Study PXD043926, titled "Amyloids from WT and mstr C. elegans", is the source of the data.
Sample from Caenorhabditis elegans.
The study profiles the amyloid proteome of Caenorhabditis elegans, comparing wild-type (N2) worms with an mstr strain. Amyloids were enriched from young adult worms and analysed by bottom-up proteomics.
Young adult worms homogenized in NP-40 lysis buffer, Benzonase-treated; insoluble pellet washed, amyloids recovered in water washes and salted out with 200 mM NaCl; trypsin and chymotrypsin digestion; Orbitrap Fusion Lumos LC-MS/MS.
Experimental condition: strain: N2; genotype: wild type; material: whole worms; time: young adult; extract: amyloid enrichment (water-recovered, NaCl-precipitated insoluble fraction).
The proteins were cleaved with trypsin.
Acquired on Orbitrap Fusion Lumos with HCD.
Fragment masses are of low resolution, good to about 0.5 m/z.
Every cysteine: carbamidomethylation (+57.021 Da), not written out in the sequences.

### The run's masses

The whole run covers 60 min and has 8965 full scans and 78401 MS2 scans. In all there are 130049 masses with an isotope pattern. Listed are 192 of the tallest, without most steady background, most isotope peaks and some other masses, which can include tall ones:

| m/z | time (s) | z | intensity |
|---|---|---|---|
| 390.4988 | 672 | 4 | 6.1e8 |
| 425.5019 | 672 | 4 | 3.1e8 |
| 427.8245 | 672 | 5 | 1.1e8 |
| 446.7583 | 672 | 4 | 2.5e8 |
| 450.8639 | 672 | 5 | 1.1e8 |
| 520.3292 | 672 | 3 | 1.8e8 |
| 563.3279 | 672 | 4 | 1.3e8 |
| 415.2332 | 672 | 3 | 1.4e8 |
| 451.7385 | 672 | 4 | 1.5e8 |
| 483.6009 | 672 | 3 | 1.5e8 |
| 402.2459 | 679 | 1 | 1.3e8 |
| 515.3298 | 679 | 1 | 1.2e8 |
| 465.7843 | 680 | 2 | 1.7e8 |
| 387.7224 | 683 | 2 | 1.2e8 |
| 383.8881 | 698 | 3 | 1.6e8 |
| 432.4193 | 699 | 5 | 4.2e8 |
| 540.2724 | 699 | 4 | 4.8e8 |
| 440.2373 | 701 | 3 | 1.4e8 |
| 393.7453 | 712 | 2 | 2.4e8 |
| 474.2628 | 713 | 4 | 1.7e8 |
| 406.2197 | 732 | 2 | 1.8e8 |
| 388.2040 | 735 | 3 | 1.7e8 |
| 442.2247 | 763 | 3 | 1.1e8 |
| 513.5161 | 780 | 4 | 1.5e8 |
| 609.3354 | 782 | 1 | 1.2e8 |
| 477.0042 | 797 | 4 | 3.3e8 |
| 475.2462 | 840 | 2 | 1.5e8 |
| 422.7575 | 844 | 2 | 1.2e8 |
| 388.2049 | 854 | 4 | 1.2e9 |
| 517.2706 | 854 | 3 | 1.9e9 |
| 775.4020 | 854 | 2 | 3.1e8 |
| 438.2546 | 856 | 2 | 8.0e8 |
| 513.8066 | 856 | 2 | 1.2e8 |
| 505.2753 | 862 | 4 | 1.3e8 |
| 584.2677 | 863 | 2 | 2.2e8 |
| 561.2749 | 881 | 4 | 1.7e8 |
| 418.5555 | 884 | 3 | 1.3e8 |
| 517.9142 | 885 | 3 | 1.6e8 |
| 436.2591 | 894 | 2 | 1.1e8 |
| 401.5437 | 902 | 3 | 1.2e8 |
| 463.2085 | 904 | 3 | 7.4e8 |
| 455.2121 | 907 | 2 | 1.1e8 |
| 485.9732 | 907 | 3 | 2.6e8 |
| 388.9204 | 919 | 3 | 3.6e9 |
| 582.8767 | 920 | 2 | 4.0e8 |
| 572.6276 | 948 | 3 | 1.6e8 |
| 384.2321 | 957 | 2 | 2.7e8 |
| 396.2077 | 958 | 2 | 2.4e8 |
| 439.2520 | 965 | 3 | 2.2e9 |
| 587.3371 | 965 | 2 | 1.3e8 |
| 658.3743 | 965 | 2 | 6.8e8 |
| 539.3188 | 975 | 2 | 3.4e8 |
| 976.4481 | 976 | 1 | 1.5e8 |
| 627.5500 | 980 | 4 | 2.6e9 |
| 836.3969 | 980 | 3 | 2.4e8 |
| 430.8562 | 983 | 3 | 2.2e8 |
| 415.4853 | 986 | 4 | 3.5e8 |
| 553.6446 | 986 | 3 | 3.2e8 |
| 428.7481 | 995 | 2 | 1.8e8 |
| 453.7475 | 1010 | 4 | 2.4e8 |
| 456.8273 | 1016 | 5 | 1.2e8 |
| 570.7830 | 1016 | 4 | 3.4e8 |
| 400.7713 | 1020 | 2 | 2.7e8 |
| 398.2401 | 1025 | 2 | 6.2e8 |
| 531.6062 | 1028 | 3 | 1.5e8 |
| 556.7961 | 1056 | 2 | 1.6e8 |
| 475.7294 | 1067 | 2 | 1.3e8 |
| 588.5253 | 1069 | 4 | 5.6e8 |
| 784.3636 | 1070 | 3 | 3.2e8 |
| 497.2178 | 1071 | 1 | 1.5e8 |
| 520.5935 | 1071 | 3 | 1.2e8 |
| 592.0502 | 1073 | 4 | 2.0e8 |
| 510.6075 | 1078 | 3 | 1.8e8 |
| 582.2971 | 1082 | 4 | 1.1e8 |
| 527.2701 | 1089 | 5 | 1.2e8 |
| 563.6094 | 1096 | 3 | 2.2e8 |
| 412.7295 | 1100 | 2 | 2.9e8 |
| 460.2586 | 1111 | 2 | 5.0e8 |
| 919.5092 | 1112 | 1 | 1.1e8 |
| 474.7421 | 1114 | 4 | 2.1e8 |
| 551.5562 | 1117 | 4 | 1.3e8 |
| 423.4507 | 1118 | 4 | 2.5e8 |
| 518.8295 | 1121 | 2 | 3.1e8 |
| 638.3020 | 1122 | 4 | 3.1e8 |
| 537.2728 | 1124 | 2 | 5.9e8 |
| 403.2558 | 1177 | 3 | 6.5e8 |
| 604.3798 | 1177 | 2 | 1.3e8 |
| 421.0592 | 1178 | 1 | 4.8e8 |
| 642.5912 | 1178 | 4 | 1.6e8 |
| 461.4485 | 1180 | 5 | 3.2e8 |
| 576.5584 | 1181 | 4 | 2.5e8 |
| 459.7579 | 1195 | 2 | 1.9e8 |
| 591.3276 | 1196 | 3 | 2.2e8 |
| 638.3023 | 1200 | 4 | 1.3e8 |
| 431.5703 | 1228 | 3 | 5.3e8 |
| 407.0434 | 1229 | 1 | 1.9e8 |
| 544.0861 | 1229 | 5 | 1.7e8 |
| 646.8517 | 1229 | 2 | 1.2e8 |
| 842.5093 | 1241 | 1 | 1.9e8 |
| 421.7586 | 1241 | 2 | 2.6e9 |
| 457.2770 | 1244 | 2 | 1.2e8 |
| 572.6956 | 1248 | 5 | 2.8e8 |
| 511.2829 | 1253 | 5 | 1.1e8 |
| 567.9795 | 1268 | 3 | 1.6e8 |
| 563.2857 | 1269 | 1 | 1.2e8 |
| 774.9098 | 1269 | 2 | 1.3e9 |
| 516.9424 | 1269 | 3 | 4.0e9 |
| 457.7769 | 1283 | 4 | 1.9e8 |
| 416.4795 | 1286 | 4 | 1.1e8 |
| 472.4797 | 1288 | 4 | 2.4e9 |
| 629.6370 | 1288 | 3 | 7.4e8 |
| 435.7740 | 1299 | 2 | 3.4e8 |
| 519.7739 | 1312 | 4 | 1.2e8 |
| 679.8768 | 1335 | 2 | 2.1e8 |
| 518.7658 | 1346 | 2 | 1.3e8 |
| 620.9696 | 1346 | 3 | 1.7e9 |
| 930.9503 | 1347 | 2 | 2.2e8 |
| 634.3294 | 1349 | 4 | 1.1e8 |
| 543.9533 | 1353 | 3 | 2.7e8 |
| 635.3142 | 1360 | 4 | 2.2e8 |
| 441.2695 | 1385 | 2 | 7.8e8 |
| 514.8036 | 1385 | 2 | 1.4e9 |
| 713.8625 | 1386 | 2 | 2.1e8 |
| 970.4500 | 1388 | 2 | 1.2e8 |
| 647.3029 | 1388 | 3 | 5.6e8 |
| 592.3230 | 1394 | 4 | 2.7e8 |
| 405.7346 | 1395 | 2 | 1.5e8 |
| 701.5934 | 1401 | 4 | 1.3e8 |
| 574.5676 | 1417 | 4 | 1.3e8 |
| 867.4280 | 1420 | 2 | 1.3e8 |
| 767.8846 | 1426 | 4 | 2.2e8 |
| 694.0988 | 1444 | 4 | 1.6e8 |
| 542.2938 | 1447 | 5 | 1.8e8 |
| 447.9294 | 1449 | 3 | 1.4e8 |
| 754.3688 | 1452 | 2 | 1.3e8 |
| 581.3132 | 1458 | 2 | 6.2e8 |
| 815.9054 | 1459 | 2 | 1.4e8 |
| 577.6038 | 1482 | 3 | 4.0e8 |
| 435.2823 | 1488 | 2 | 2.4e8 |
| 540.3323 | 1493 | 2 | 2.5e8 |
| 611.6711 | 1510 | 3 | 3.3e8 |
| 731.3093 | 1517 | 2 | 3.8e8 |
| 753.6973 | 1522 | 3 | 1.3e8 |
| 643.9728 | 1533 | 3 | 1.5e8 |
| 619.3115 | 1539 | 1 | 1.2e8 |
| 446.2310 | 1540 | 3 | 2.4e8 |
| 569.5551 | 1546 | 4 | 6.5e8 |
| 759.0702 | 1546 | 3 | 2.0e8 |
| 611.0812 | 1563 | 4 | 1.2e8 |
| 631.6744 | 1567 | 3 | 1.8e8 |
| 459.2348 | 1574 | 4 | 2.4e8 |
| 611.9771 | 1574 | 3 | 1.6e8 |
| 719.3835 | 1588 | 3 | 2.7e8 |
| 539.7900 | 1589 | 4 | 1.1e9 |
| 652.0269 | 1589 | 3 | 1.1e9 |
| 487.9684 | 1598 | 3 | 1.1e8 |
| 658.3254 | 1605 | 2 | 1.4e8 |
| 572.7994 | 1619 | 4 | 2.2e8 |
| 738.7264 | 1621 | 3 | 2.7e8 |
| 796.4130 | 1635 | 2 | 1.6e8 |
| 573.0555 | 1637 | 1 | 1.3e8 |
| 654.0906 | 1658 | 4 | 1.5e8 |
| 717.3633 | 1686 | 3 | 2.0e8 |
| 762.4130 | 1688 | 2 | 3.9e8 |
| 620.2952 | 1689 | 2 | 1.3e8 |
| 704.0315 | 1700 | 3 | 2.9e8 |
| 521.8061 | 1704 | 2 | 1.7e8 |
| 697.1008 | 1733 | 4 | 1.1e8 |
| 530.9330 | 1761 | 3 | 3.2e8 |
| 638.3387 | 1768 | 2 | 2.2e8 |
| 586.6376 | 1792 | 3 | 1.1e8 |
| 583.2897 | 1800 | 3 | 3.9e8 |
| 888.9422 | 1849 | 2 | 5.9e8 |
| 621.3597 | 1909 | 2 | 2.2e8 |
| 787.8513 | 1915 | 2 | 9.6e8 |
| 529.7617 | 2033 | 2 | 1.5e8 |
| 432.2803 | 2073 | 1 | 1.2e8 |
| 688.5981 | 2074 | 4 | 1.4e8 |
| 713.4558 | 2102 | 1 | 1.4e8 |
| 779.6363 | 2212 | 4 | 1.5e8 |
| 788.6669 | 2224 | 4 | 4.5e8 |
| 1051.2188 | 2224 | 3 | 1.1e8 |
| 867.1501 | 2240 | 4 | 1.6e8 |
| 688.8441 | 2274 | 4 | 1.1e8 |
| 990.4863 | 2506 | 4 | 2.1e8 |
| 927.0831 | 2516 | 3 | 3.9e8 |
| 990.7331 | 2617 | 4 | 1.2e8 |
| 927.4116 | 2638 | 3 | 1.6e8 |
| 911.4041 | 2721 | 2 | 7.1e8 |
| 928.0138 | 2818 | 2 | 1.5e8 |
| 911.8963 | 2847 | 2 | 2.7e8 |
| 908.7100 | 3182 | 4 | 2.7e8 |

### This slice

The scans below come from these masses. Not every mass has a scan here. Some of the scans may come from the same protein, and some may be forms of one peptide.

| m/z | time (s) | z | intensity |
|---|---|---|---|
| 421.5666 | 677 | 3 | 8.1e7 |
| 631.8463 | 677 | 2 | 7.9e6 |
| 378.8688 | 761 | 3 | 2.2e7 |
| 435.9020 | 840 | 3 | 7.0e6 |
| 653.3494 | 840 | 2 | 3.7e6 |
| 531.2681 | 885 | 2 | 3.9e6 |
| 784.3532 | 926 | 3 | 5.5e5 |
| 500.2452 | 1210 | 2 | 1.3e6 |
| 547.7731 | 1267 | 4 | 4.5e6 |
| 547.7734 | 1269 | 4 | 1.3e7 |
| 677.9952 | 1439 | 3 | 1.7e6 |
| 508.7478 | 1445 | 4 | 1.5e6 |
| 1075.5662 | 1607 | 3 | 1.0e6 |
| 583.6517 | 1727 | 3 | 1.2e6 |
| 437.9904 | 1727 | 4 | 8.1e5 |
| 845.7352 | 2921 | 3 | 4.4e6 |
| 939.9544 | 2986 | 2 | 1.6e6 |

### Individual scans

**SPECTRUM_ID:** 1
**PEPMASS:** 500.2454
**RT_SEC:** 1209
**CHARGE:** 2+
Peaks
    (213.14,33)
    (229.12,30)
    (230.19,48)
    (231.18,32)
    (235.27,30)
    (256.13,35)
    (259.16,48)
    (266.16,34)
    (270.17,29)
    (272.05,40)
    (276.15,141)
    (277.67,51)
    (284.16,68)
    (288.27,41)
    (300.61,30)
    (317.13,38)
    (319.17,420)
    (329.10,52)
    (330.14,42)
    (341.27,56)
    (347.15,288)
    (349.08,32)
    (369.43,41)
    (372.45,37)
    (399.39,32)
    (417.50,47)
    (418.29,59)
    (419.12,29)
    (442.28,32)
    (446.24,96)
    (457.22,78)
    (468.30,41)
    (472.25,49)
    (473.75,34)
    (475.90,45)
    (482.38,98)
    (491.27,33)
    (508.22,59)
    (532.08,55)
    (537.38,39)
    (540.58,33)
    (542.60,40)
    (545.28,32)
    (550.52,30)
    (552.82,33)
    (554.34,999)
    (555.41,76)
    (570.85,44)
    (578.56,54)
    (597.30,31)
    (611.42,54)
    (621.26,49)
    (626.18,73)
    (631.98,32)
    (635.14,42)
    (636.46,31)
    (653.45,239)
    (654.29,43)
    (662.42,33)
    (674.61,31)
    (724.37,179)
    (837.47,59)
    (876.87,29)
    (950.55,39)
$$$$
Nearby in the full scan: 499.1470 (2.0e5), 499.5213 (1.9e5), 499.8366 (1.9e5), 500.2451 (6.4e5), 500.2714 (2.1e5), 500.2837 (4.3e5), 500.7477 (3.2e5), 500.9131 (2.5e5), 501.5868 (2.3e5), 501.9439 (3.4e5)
Proposed sequence: CWVPGQPR
Estimated confidence: moderate, 65%
Assignments: a2 = 319.17, b2-H2O = 329.10, b2 = 347.15, a3 = 418.29, b3 = 446.24, y4 = 457.22, y5 = 554.34, y5 13C = 555.41, y6 = 653.45, y6 13C = 654.29

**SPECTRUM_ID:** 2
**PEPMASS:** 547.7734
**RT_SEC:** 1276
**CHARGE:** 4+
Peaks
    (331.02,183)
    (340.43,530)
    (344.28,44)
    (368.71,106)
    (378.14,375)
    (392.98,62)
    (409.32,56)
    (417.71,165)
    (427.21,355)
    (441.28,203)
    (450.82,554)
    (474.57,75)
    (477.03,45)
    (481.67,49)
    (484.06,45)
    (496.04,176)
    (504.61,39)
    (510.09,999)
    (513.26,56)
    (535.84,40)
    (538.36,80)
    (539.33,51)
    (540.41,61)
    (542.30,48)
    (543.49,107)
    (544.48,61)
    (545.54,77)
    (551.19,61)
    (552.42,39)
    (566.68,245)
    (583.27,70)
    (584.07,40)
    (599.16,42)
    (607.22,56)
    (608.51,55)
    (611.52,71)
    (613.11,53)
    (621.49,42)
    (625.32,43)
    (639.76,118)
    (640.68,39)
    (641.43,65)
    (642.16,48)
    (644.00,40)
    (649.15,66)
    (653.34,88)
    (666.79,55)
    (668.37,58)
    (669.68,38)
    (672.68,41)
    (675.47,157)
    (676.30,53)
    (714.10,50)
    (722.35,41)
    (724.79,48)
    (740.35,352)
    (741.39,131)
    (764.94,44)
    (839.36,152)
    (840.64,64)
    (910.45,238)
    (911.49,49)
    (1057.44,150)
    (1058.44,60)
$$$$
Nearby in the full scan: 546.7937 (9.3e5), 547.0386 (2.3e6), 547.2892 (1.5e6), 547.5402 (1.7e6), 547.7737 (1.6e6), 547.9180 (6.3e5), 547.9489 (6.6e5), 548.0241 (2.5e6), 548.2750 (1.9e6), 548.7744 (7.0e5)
Proposed sequence: RRNEMPPHLFAVSDEAYR
Estimated confidence: very high, 99%
Assignments: b9 3+ = 378.14, b3 = 427.21, b7 2+ = 441.28, b11 3+ = 450.82, b8 2+ = 510.09, y4 = 538.36, prec-H2O 4+ = 543.49, b9 2+ = 566.68, b10 2+ = 639.76, y5 = 653.34, b11 2+ = 675.47, y6-H2O = 722.35, y6 = 740.35, y6 13C = 741.39, y7 = 839.36, y8 = 910.45, y8 13C = 911.49, y9 = 1057.44, y9 13C = 1058.44

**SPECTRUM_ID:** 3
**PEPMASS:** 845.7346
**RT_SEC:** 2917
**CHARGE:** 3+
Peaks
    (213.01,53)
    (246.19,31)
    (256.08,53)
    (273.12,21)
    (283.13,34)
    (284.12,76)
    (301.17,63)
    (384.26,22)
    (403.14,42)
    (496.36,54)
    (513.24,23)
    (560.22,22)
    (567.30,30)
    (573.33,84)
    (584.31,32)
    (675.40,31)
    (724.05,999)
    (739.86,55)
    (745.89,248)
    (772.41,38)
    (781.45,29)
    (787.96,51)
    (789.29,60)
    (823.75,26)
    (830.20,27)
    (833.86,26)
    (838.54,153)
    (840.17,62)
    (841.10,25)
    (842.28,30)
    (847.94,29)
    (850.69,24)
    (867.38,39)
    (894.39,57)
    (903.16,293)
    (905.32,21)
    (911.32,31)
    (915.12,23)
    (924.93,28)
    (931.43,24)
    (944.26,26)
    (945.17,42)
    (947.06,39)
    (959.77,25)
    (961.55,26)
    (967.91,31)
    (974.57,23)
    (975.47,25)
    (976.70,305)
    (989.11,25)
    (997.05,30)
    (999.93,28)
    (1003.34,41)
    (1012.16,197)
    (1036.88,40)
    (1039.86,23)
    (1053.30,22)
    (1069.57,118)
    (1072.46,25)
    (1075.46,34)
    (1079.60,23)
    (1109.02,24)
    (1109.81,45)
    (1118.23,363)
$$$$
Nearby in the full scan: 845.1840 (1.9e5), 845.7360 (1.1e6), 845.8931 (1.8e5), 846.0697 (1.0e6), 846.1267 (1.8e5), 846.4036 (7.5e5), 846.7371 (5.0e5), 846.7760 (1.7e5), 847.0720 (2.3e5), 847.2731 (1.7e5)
Proposed sequence: [+42.0106]-SGNPDAFENDPGFPFLGISREAR
Estimated confidence: very high, 99%
Assignments: y2 = 246.19, a3 = 273.12, b3-H2O = 283.13, b3-NH3 = 284.12, b3 = 301.17, y10 2+ = 573.33, b6 = 584.31, y13 2+ = 724.05, y20 3+ = 745.89, y14 2+ = 781.45, y15 2+ = 838.54, y16 2+ or b17 2+ = 903.16, y17 2+ = 976.70, y18 2+ = 1012.16, y19 2+ = 1069.57, y20 2+ = 1118.23

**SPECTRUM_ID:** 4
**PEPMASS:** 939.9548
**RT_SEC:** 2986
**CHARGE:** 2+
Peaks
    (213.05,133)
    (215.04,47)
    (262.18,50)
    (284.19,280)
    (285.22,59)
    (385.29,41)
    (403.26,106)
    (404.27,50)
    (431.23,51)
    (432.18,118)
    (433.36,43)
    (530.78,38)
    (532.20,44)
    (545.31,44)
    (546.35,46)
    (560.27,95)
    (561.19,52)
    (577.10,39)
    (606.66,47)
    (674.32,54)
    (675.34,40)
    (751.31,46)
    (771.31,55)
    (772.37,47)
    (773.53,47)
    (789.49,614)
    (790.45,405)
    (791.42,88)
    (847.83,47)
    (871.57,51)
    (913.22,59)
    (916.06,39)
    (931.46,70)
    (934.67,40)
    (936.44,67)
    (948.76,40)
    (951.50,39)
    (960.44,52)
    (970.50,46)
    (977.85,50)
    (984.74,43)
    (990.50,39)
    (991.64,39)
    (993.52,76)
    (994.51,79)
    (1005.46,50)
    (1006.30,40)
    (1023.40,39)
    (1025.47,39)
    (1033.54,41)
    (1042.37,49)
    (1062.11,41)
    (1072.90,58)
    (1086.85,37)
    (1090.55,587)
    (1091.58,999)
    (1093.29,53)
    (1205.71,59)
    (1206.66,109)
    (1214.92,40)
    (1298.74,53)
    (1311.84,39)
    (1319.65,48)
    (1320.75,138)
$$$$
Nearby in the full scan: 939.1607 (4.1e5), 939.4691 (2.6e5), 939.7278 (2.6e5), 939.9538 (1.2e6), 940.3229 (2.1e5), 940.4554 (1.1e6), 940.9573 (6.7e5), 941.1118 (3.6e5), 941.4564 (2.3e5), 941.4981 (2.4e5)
Proposed sequence: PDAFENDPGFPFLGISR
Estimated confidence: very high, 99%
Assignments: b2 = 213.05, y2 = 262.18, b3 = 284.19, a4 = 403.26, b4 = 431.23, y4 = 432.18, y4 13C = 433.36, a5 = 532.20, y5 = 545.31, b5 = 560.27, b6 = 674.32, b7-H2O = 771.31, y7 = 789.49, y7 13C = 790.45, y8 = 936.44, y9 = 993.52, y10 = 1090.55, y11 = 1205.71, y12 = 1319.65

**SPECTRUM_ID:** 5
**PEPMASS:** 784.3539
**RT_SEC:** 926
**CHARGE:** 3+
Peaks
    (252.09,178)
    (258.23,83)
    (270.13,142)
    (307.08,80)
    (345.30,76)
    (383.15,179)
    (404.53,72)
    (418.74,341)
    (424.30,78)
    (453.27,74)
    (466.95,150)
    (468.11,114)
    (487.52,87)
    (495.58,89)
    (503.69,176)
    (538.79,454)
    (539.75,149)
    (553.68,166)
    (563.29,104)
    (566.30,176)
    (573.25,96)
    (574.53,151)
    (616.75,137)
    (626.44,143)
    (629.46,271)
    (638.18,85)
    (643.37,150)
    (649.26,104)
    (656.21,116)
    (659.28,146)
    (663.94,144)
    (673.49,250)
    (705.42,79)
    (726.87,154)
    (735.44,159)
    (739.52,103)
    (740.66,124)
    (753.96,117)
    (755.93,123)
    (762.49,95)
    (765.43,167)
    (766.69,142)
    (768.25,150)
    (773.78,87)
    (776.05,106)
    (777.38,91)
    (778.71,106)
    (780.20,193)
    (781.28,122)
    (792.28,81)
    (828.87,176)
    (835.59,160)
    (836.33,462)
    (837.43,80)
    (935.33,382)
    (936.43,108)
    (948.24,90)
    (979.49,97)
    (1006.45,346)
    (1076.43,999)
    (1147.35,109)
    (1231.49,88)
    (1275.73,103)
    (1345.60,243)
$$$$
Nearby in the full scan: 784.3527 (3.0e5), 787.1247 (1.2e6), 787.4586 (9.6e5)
Proposed sequence: HQQCGPGAVAPTAPAQGQCQCK
Estimated confidence: high, 90%
Assignments: y2 = 307.08, b7 2+ = 383.15, b8 2+ = 418.74, b10 2+ = 503.69, y9 2+ = 538.79, b13-H2O 2+ = 629.46, b13 2+ = 638.18, y12 2+ = 673.49, y5-H2O = 705.42, b7 = 765.43, b16-H2O 2+ = 777.38, y6 = 780.20, y6 13C = 781.28, b8 = 836.33, b8 13C = 837.43, b9 = 935.33, b9 13C = 936.43, y8 or y19 2+ = 979.49, b10 = 1006.45, y9 = 1076.43, y10 = 1147.35, y11-NH3 = 1231.49, y12 = 1345.60

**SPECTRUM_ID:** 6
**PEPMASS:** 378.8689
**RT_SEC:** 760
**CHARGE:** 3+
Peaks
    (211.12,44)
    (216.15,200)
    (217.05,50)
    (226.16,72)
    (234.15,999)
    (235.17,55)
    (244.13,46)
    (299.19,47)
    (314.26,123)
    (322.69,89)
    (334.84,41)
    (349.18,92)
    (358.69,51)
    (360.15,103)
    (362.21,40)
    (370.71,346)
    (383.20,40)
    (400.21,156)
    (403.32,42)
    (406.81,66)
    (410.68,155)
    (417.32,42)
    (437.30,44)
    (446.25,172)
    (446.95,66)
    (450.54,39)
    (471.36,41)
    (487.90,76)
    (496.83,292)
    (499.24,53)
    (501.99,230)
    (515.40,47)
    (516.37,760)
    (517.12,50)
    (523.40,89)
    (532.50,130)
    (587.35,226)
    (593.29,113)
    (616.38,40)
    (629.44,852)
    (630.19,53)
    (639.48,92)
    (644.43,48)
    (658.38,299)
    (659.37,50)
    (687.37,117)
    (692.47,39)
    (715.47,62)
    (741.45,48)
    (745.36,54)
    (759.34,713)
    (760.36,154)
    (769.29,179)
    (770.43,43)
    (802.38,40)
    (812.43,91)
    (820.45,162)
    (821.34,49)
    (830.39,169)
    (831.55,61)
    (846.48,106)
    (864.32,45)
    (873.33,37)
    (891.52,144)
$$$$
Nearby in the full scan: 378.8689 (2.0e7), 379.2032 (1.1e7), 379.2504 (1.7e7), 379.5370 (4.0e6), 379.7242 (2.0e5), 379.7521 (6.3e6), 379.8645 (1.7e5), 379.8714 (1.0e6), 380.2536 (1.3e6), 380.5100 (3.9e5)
Proposed sequence: AATAARPFDSK
Estimated confidence: very high, 99%
Assignments: a3 or y2-H2O = 216.15, b3-H2O = 226.16, y2 = 234.15, b3 = 244.13, y3 = 349.18, y7 2+ = 410.68, y8 2+ = 446.25, y9 2+ = 496.83, y10-H2O 2+ = 523.40, y10 2+ = 532.50, y5 = 593.29, b7 = 639.48, y7 = 820.45, y7 13C = 821.34, y8 = 891.52

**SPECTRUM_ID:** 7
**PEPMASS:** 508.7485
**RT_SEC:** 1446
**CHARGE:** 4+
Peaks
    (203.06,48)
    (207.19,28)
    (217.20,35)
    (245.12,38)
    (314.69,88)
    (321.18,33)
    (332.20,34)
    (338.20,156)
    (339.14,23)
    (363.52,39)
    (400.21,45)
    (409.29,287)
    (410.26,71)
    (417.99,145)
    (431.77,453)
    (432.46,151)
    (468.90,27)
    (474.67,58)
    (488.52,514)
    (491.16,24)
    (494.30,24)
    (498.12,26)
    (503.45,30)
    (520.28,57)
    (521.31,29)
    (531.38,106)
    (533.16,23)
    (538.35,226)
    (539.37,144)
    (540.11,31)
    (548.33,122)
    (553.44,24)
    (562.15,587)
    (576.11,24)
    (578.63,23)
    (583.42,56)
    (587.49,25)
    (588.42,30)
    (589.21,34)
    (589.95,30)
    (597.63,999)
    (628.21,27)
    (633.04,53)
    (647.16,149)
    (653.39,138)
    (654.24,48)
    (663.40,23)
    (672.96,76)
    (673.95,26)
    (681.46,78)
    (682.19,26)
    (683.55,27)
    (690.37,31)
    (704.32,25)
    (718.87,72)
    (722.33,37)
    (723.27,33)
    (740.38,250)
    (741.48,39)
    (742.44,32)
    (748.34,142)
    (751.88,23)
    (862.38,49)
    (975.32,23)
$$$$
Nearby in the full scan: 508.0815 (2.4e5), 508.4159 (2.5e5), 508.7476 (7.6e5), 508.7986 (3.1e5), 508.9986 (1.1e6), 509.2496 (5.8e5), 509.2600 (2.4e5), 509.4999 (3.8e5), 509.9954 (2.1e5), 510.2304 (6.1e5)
Compared with scan 2, this peptide measures about 156.10 Da lighter. Shared peaks include scan 2's y4, y5 and y6. Moved by the same mass, divided by the ion's charge: that scan's b9 2+ to 488.52 (b8 2+ here), b10 2+ to 562.15 (b9 2+ here), b11 2+ to 597.63 (b10 2+ here).
Proposed sequence: RNEMPPHLFAVSDEAYR
Estimated confidence: very high, 99%
Assignments: b5 2+ = 314.69, y2-NH3 = 321.18, y2 = 338.20, b3 = 400.21, y3 = 409.29, y3 13C = 410.26, b7 2+ or b11 3+ = 431.77, b8 2+ = 488.52, b4 = 531.38, y4 = 538.35, b9 2+ = 562.15, b10 2+ = 597.63, b11 2+ = 647.16, y5 = 653.39, y5 13C = 654.24, b12 2+ = 690.37, y6-H2O = 722.33, y6 = 740.38, y6 13C = 741.48, b13 2+ = 748.34, b7 = 862.38

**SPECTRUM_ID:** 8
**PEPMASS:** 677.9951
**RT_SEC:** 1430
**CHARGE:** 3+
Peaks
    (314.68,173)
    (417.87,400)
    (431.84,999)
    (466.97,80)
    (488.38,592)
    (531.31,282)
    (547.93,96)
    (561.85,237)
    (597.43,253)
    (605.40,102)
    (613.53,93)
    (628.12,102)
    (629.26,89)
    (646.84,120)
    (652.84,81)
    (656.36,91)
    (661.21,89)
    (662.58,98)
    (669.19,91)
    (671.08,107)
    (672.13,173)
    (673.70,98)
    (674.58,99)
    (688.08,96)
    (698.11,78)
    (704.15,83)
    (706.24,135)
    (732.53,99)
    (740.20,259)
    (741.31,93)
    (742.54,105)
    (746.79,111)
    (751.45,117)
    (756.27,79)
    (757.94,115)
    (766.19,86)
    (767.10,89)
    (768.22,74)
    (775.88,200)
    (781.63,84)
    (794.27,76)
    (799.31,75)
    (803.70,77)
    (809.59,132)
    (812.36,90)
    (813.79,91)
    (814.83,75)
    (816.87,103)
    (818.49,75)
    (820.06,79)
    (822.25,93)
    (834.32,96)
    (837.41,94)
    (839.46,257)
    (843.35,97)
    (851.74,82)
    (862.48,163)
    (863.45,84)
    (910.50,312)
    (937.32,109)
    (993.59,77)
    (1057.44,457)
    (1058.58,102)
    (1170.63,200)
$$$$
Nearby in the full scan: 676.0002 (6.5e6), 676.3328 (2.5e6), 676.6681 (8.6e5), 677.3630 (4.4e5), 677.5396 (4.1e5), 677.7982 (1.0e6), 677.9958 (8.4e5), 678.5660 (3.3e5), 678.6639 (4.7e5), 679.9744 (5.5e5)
Same neutral mass as scan 7, in a different charge state and at about the same time. Shared peaks include that scan's b4, b5 2+, b7, b8 2+, b9 2+, b10 2+ and b11 2+.
Proposed sequence: RNEMPPHLFAVSDEAYR
Estimated confidence: very high, 99%
Assignments: b5 2+ = 314.68, b7 2+ or b11 3+ = 431.84, b8 2+ = 488.38, b4 = 531.31, b9 2+ = 561.85, b10 2+ = 597.43, b11 2+ = 646.84, prec-H2O 3+ = 672.13, y13 2+ = 751.45, b14 2+ = 812.36, y14 2+ = 816.87, y7 = 839.46, b7 = 862.48, b7 13C = 863.45, y8 = 910.50, y9 = 1057.44, y9 13C = 1058.58, y10 = 1170.63

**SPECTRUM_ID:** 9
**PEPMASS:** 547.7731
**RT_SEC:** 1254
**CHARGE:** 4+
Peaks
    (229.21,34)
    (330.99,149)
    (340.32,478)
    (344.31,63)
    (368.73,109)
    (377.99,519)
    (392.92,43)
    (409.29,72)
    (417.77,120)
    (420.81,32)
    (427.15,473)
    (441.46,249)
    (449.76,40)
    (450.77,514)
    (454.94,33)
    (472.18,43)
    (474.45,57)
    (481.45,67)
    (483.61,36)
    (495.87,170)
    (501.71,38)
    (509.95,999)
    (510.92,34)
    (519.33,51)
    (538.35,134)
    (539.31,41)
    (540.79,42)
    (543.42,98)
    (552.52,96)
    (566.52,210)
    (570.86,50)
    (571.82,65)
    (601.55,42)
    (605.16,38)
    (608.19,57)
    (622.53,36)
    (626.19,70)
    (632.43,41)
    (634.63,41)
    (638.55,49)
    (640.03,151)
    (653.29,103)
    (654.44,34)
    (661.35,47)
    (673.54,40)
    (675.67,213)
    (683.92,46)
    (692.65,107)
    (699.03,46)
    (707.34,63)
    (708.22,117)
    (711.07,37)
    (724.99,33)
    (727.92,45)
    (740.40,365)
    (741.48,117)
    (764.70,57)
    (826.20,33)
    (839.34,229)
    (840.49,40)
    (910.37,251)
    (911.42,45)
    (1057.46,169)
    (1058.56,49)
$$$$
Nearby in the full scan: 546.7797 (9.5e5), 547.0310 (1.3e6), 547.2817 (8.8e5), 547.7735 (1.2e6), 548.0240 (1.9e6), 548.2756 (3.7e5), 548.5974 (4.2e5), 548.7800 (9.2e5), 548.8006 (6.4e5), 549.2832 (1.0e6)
Same precursor as scan 2 and at about the same time. Recurring here: scan 2's b10 2+, b11 2+, b11 3+, y5, y6, y7, y8 and y9.
Proposed sequence: RRNEMPPHLFAVSDEAYR
Estimated confidence: very high, 99%
Assignments: b9 3+ = 377.99, b3 = 427.15, b7 2+ = 441.46, b11 3+ = 450.77, b8 2+ = 509.95, y4 or b4-H2O = 538.35, prec-H2O 4+ = 543.42, b9 2+ = 566.52, b10 2+ = 640.03, y5 = 653.29, b11 2+ = 675.67, b12 2+ = 724.99, y6 = 740.40, y6 13C = 741.48, y7 = 839.34, y7 13C = 840.49, y8 = 910.37, y8 13C = 911.42, y9 = 1057.46, y9 13C = 1058.56

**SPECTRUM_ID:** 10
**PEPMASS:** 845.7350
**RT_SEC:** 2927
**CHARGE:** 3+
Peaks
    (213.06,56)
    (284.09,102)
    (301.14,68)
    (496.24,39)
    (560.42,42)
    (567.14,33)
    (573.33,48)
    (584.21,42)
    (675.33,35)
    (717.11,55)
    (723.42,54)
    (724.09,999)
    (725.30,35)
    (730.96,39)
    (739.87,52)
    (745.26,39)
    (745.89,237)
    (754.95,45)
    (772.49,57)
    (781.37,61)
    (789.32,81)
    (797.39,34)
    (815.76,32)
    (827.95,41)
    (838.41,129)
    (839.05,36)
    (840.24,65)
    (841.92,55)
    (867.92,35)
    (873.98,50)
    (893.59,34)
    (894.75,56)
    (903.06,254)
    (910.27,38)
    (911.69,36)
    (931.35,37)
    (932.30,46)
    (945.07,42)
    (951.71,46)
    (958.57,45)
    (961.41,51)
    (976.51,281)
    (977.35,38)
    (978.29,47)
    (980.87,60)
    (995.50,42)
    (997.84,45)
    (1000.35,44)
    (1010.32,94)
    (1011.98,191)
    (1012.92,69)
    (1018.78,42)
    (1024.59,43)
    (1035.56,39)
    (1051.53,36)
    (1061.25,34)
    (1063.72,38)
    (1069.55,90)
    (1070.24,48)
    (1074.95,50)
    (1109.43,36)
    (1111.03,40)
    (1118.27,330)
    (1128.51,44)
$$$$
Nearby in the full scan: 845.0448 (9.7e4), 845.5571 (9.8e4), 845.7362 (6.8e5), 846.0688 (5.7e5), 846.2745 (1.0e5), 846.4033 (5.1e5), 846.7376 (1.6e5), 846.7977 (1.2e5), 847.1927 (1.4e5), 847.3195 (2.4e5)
Same precursor as scan 3 and at about the same time. Recurring here: that scan's y13 2+, y14 2+, y15 2+, y17 2+, y18 2+, y19 2+, y20 2+ and y20 3+.
Proposed sequence: [+42.0106]-SGNPDAFENDPGFPFLGISREAR
Estimated confidence: high, 90%
Assignments: b3-NH3 = 284.09, b3 = 301.14, b6 = 584.21, y13 2+ = 724.09, y20 3+ = 745.89, y14 2+ = 781.37, y15 2+ = 838.41, y16 2+ or b17 2+ = 903.06, y17 2+ = 976.51, y18 2+ = 1011.98, y19 2+ = 1069.55, y20 2+ = 1118.27

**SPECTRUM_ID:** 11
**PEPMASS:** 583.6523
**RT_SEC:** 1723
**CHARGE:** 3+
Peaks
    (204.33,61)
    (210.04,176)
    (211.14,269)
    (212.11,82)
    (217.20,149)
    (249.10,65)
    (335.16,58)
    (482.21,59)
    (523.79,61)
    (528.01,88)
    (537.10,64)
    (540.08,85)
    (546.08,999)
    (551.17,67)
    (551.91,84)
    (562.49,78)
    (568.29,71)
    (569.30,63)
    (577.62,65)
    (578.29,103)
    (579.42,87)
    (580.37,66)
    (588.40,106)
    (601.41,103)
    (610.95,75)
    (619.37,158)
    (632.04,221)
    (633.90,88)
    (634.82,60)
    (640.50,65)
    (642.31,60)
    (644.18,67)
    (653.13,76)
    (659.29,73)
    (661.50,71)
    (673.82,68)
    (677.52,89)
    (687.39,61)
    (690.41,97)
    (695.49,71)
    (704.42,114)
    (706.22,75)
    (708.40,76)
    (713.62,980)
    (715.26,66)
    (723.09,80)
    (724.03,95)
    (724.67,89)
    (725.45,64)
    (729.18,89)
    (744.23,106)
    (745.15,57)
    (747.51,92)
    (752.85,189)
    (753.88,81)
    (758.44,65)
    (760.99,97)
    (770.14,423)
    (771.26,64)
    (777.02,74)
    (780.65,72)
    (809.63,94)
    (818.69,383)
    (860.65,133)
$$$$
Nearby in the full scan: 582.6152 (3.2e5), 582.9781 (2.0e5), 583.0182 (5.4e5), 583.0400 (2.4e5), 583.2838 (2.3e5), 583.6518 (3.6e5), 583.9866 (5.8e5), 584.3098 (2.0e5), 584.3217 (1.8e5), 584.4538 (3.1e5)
Proposed sequence: LPIYSESVIKHFMGK
Estimated confidence: very high, 99%
Assignments: y2 = 204.33, b2 = 211.14, y3 = 335.16, y4 = 482.21, y14 3+ = 546.08, y10 2+ = 588.40, y5-H2O = 601.41, y5 = 619.37, y11 2+ = 632.04, y12 2+ = 713.62, y6 = 747.51, y13 2+ = 770.14, y14-H2O 2+ = 809.63, y14 2+ = 818.69, y7 = 860.65

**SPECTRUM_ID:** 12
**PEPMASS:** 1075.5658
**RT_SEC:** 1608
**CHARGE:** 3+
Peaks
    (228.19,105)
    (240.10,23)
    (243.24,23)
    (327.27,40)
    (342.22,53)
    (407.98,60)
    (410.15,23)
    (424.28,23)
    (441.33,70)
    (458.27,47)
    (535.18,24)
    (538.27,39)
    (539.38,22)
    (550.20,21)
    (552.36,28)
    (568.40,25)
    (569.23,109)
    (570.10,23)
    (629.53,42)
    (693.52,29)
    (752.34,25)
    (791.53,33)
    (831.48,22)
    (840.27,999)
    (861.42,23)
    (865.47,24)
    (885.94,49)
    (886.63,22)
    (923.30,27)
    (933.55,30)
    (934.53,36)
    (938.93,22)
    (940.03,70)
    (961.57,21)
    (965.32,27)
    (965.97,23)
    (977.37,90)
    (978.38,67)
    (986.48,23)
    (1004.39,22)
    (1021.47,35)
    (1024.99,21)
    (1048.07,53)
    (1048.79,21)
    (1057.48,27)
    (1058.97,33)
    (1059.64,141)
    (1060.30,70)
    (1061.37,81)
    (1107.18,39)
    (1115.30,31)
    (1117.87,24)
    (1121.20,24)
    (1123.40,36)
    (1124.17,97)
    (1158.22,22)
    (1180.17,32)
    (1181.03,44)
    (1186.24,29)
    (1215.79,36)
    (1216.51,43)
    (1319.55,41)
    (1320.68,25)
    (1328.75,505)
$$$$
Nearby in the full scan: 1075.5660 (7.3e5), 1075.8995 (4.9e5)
Proposed sequence: LNVNQPQAIQPQVDPPVQTVNEGEPSRIR as its M+1 isotope
Estimated confidence: high, 90%
Assignments: b2 = 228.19, b3 = 327.27, b4-NH3 = 424.28, b4 = 441.33, b5-NH3 = 552.36, b5 = 569.23, b5 13C = 570.10, y14 2+ = 791.53, y15 2+ = 840.27, b8 = 865.47, b9-NH3 = 961.57, y19 2+ = 1059.64, y21 2+ = 1180.17, y22 2+ = 1215.79

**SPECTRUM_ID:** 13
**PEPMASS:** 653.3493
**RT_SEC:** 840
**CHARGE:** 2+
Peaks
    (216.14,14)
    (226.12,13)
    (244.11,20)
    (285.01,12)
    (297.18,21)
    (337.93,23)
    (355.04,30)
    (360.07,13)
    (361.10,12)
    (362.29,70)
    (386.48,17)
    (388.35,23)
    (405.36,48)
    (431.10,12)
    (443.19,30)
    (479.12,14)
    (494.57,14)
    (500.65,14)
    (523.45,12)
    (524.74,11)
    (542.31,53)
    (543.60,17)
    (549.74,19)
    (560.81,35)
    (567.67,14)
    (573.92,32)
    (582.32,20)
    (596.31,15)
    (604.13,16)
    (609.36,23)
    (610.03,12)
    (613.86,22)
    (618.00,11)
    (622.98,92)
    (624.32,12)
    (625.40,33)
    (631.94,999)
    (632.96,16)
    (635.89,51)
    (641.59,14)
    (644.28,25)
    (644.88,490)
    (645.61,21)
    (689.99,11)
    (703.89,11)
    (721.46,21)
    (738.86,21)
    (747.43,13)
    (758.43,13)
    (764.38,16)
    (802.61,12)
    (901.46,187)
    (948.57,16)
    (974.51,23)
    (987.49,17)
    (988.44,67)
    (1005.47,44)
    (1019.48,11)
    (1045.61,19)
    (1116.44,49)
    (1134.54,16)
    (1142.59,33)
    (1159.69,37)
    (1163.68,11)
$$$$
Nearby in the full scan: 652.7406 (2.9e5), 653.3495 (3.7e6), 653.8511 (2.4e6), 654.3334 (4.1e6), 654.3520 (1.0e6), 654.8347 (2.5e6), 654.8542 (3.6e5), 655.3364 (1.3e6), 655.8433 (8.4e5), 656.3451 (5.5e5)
Relative to scan 6, the neutral mass is about 171.10 Da heavier. Recurring here: scan 6's b3. Shifted by that mass, divided by the ion's charge: that scan's y2 to 405.36 (y3 here), y9 2+ to 582.32 (y10 2+ here).
Proposed sequence: AATAARPFDSK[+43.0058]K
Estimated confidence: high, 90%
Assignments: b3 = 244.11, b4-H2O = 297.18, y3-NH3 = 388.35, y3 = 405.36, b6 = 542.31, y10 2+ = 582.32, prec-H2O 2+ = 644.28, b9 = 901.46, y8-NH3 = 974.51, b10 = 988.44, b11-NH3 = 1142.59, b11 = 1159.69

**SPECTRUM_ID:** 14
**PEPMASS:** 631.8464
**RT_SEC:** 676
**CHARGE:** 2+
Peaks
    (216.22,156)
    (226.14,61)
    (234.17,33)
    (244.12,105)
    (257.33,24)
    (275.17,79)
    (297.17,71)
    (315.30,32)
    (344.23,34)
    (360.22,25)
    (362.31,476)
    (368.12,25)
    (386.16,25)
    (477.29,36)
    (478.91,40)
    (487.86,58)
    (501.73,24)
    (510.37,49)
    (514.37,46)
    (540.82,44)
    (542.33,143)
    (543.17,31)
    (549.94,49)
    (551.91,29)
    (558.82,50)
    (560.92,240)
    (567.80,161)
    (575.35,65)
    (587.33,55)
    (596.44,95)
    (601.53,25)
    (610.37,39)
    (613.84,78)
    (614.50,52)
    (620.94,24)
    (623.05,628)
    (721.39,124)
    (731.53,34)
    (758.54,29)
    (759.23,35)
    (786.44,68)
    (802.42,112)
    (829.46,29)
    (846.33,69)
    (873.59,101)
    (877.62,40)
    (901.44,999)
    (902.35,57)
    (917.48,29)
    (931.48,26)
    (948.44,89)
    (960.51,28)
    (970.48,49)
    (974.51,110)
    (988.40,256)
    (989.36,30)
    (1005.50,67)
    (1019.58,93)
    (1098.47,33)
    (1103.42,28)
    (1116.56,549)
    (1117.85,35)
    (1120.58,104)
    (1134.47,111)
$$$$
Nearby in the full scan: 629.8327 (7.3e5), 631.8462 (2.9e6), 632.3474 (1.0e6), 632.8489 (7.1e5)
Against scan 13, the neutral mass is about 43.01 Da lighter. The peaks in common include scan 13's b3, b6, b9 and b10. Shifted by that mass, divided by the ion's charge: that scan's b11 to 1116.56, y3 to 362.31, y10 2+ to 560.92.
Proposed sequence: AATAARPFDSKK
Estimated confidence: very high, 99%
Assignments: a3 = 216.22, b3-H2O = 226.14, b3 = 244.12, y2 = 275.17, b4-H2O = 297.17, b4 = 315.30, y3-H2O = 344.23, y3 = 362.31, b5-H2O = 368.12, b5 = 386.16, y4 = 477.29, y9 2+ = 510.37, b6 = 542.33, b6 13C = 543.17, y10 2+ = 560.92, y11 2+ = 596.44, prec-H2O 2+ = 623.05, y6 = 721.39, b8 = 786.44, y7 = 877.62, b9 = 901.44, b9 13C = 902.35, y8-NH3 = 931.48, y8 = 948.44, a10 = 960.51, b10-H2O = 970.48, b10 = 988.40, b10 13C = 989.36, y9 = 1019.58, b11-H2O = 1098.47, b11 = 1116.56, y10 = 1120.58

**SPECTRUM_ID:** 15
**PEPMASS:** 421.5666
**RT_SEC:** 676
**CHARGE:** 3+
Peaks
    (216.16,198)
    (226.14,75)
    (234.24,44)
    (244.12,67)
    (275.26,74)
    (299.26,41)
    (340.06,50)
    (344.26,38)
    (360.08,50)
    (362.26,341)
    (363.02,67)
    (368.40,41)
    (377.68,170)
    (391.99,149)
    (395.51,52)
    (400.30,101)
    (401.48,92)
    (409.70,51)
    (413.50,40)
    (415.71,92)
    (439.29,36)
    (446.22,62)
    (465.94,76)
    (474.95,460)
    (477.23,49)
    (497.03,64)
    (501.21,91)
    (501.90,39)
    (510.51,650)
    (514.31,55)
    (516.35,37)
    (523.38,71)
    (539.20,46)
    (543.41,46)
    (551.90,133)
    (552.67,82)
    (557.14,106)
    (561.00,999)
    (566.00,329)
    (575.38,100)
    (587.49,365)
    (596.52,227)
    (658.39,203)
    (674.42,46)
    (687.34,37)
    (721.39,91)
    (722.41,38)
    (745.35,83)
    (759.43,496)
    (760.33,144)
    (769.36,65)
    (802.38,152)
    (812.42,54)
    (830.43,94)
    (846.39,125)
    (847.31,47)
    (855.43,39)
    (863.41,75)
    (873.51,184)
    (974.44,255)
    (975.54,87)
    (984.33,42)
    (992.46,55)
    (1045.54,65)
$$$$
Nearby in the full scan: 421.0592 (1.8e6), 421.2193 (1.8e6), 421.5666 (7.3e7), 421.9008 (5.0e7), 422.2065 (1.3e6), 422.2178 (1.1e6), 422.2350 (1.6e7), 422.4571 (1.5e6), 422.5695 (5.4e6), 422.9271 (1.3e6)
The same neutral mass as scan 14, at another charge and at about the same time. Recurring here: scan 14's b3, y2, y3, y4, y6, y9 2+, y10 2+ and y11 2+.
Proposed sequence: AATAARPFDSKK
Estimated confidence: very high, 99%
Assignments: a3 = 216.16, b3-H2O = 226.14, b3 = 244.12, y2 = 275.26, y3-H2O = 344.26, y3 = 362.26, prec-H2O 3+ = 415.71, y7 2+ = 439.29, y8 2+ = 474.95, y4 = 477.23, y9 2+ = 510.51, y10-H2O 2+ = 551.90, y10 2+ = 561.00, y11-H2O 2+ = 587.49, y11 2+ = 596.52, y6 = 721.39, y6 13C = 722.41

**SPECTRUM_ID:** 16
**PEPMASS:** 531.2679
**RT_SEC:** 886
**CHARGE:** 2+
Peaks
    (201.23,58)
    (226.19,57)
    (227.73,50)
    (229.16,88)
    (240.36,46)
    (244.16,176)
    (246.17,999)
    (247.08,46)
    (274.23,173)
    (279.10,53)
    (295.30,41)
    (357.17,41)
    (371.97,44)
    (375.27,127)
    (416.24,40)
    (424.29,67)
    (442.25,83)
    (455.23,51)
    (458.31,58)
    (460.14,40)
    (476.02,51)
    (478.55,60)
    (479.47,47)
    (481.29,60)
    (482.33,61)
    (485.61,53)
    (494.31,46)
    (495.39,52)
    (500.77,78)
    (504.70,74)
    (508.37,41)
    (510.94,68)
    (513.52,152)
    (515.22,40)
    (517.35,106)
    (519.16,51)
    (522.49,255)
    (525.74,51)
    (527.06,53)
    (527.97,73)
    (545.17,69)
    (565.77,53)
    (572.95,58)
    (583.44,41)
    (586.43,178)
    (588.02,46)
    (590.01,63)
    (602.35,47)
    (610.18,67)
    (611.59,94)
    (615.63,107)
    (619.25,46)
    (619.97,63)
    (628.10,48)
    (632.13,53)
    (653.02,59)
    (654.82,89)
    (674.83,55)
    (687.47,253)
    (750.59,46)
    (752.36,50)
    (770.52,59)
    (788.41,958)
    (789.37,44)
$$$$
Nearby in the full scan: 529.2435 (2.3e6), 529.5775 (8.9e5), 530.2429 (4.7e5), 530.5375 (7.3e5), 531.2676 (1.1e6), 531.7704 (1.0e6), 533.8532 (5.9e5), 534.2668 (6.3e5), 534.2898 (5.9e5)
Proposed sequence: CITTGSPTPK
Estimated confidence: very high, 98%
Assignments: y2-H2O = 226.19, y2 = 244.16, a2 = 246.17, b2 = 274.23, b3-H2O = 357.17, b3 = 375.27, y4-H2O = 424.29, y4 = 442.25, b4-H2O = 458.31, b5-H2O = 515.22, prec-H2O 2+ = 522.49, y6 = 586.43, b6-H2O = 602.35, y7 = 687.47, y8-H2O = 770.52, y8 = 788.41, y8 13C = 789.37

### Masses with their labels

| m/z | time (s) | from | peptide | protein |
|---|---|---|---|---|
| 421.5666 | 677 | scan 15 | AATAARPFDSKK | myo-3 |
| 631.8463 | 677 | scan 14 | AATAARPFDSKK | myo-3 |
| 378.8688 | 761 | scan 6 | AATAARPFDSK | myo-3 |
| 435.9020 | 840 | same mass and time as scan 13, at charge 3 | AATAARPFDSK[+43.0058]K | myo-3 |
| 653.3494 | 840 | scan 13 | AATAARPFDSK[+43.0058]K | myo-3 |
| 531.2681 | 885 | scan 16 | CITTGSPTPK | unc-52 |
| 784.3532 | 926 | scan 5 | HQQCGPGAVAPTAPAQGQCQCK | unc-52 |
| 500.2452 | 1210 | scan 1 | CWVPGQPR (uncertain) | unc-52, if the peptide is right |
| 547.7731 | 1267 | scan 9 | RRNEMPPHLFAVSDEAYR | myo-3 |
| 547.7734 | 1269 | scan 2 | RRNEMPPHLFAVSDEAYR | myo-3 |
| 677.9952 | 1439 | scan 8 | RNEMPPHLFAVSDEAYR | myo-3 |
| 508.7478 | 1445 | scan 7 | RNEMPPHLFAVSDEAYR | myo-3 |
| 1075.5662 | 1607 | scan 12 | LNVNQPQAIQPQVDPPVQTVNEGEPSRIR as its M+1 isotope | unc-52 |
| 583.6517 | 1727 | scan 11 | LPIYSESVIKHFMGK | myo-3 |
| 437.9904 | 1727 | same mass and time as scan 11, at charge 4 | LPIYSESVIKHFMGK | myo-3 |
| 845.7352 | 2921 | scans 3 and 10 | [+42.0106]-SGNPDAFENDPGFPFLGISREAR | myo-3 |
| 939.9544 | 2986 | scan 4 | PDAFENDPGFPFLGISR | myo-3 |

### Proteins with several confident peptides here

- Scans 2, 3, 4, 6, 7, 8, 9, 10, 11, 13, 14 and 15: 7 peptides of Myosin-3 (myo-3, P12844). These scans cover residues 2-36 and 132-164 of its 1969 residues.
- Scans 5, 12 and 16: 3 peptides of Basement membrane proteoglycan (unc-52, Q06561). These scans cover residues 671-692, 1498-1526 and 1907-1916 of its 3375 residues. Scan 1 may belong here too.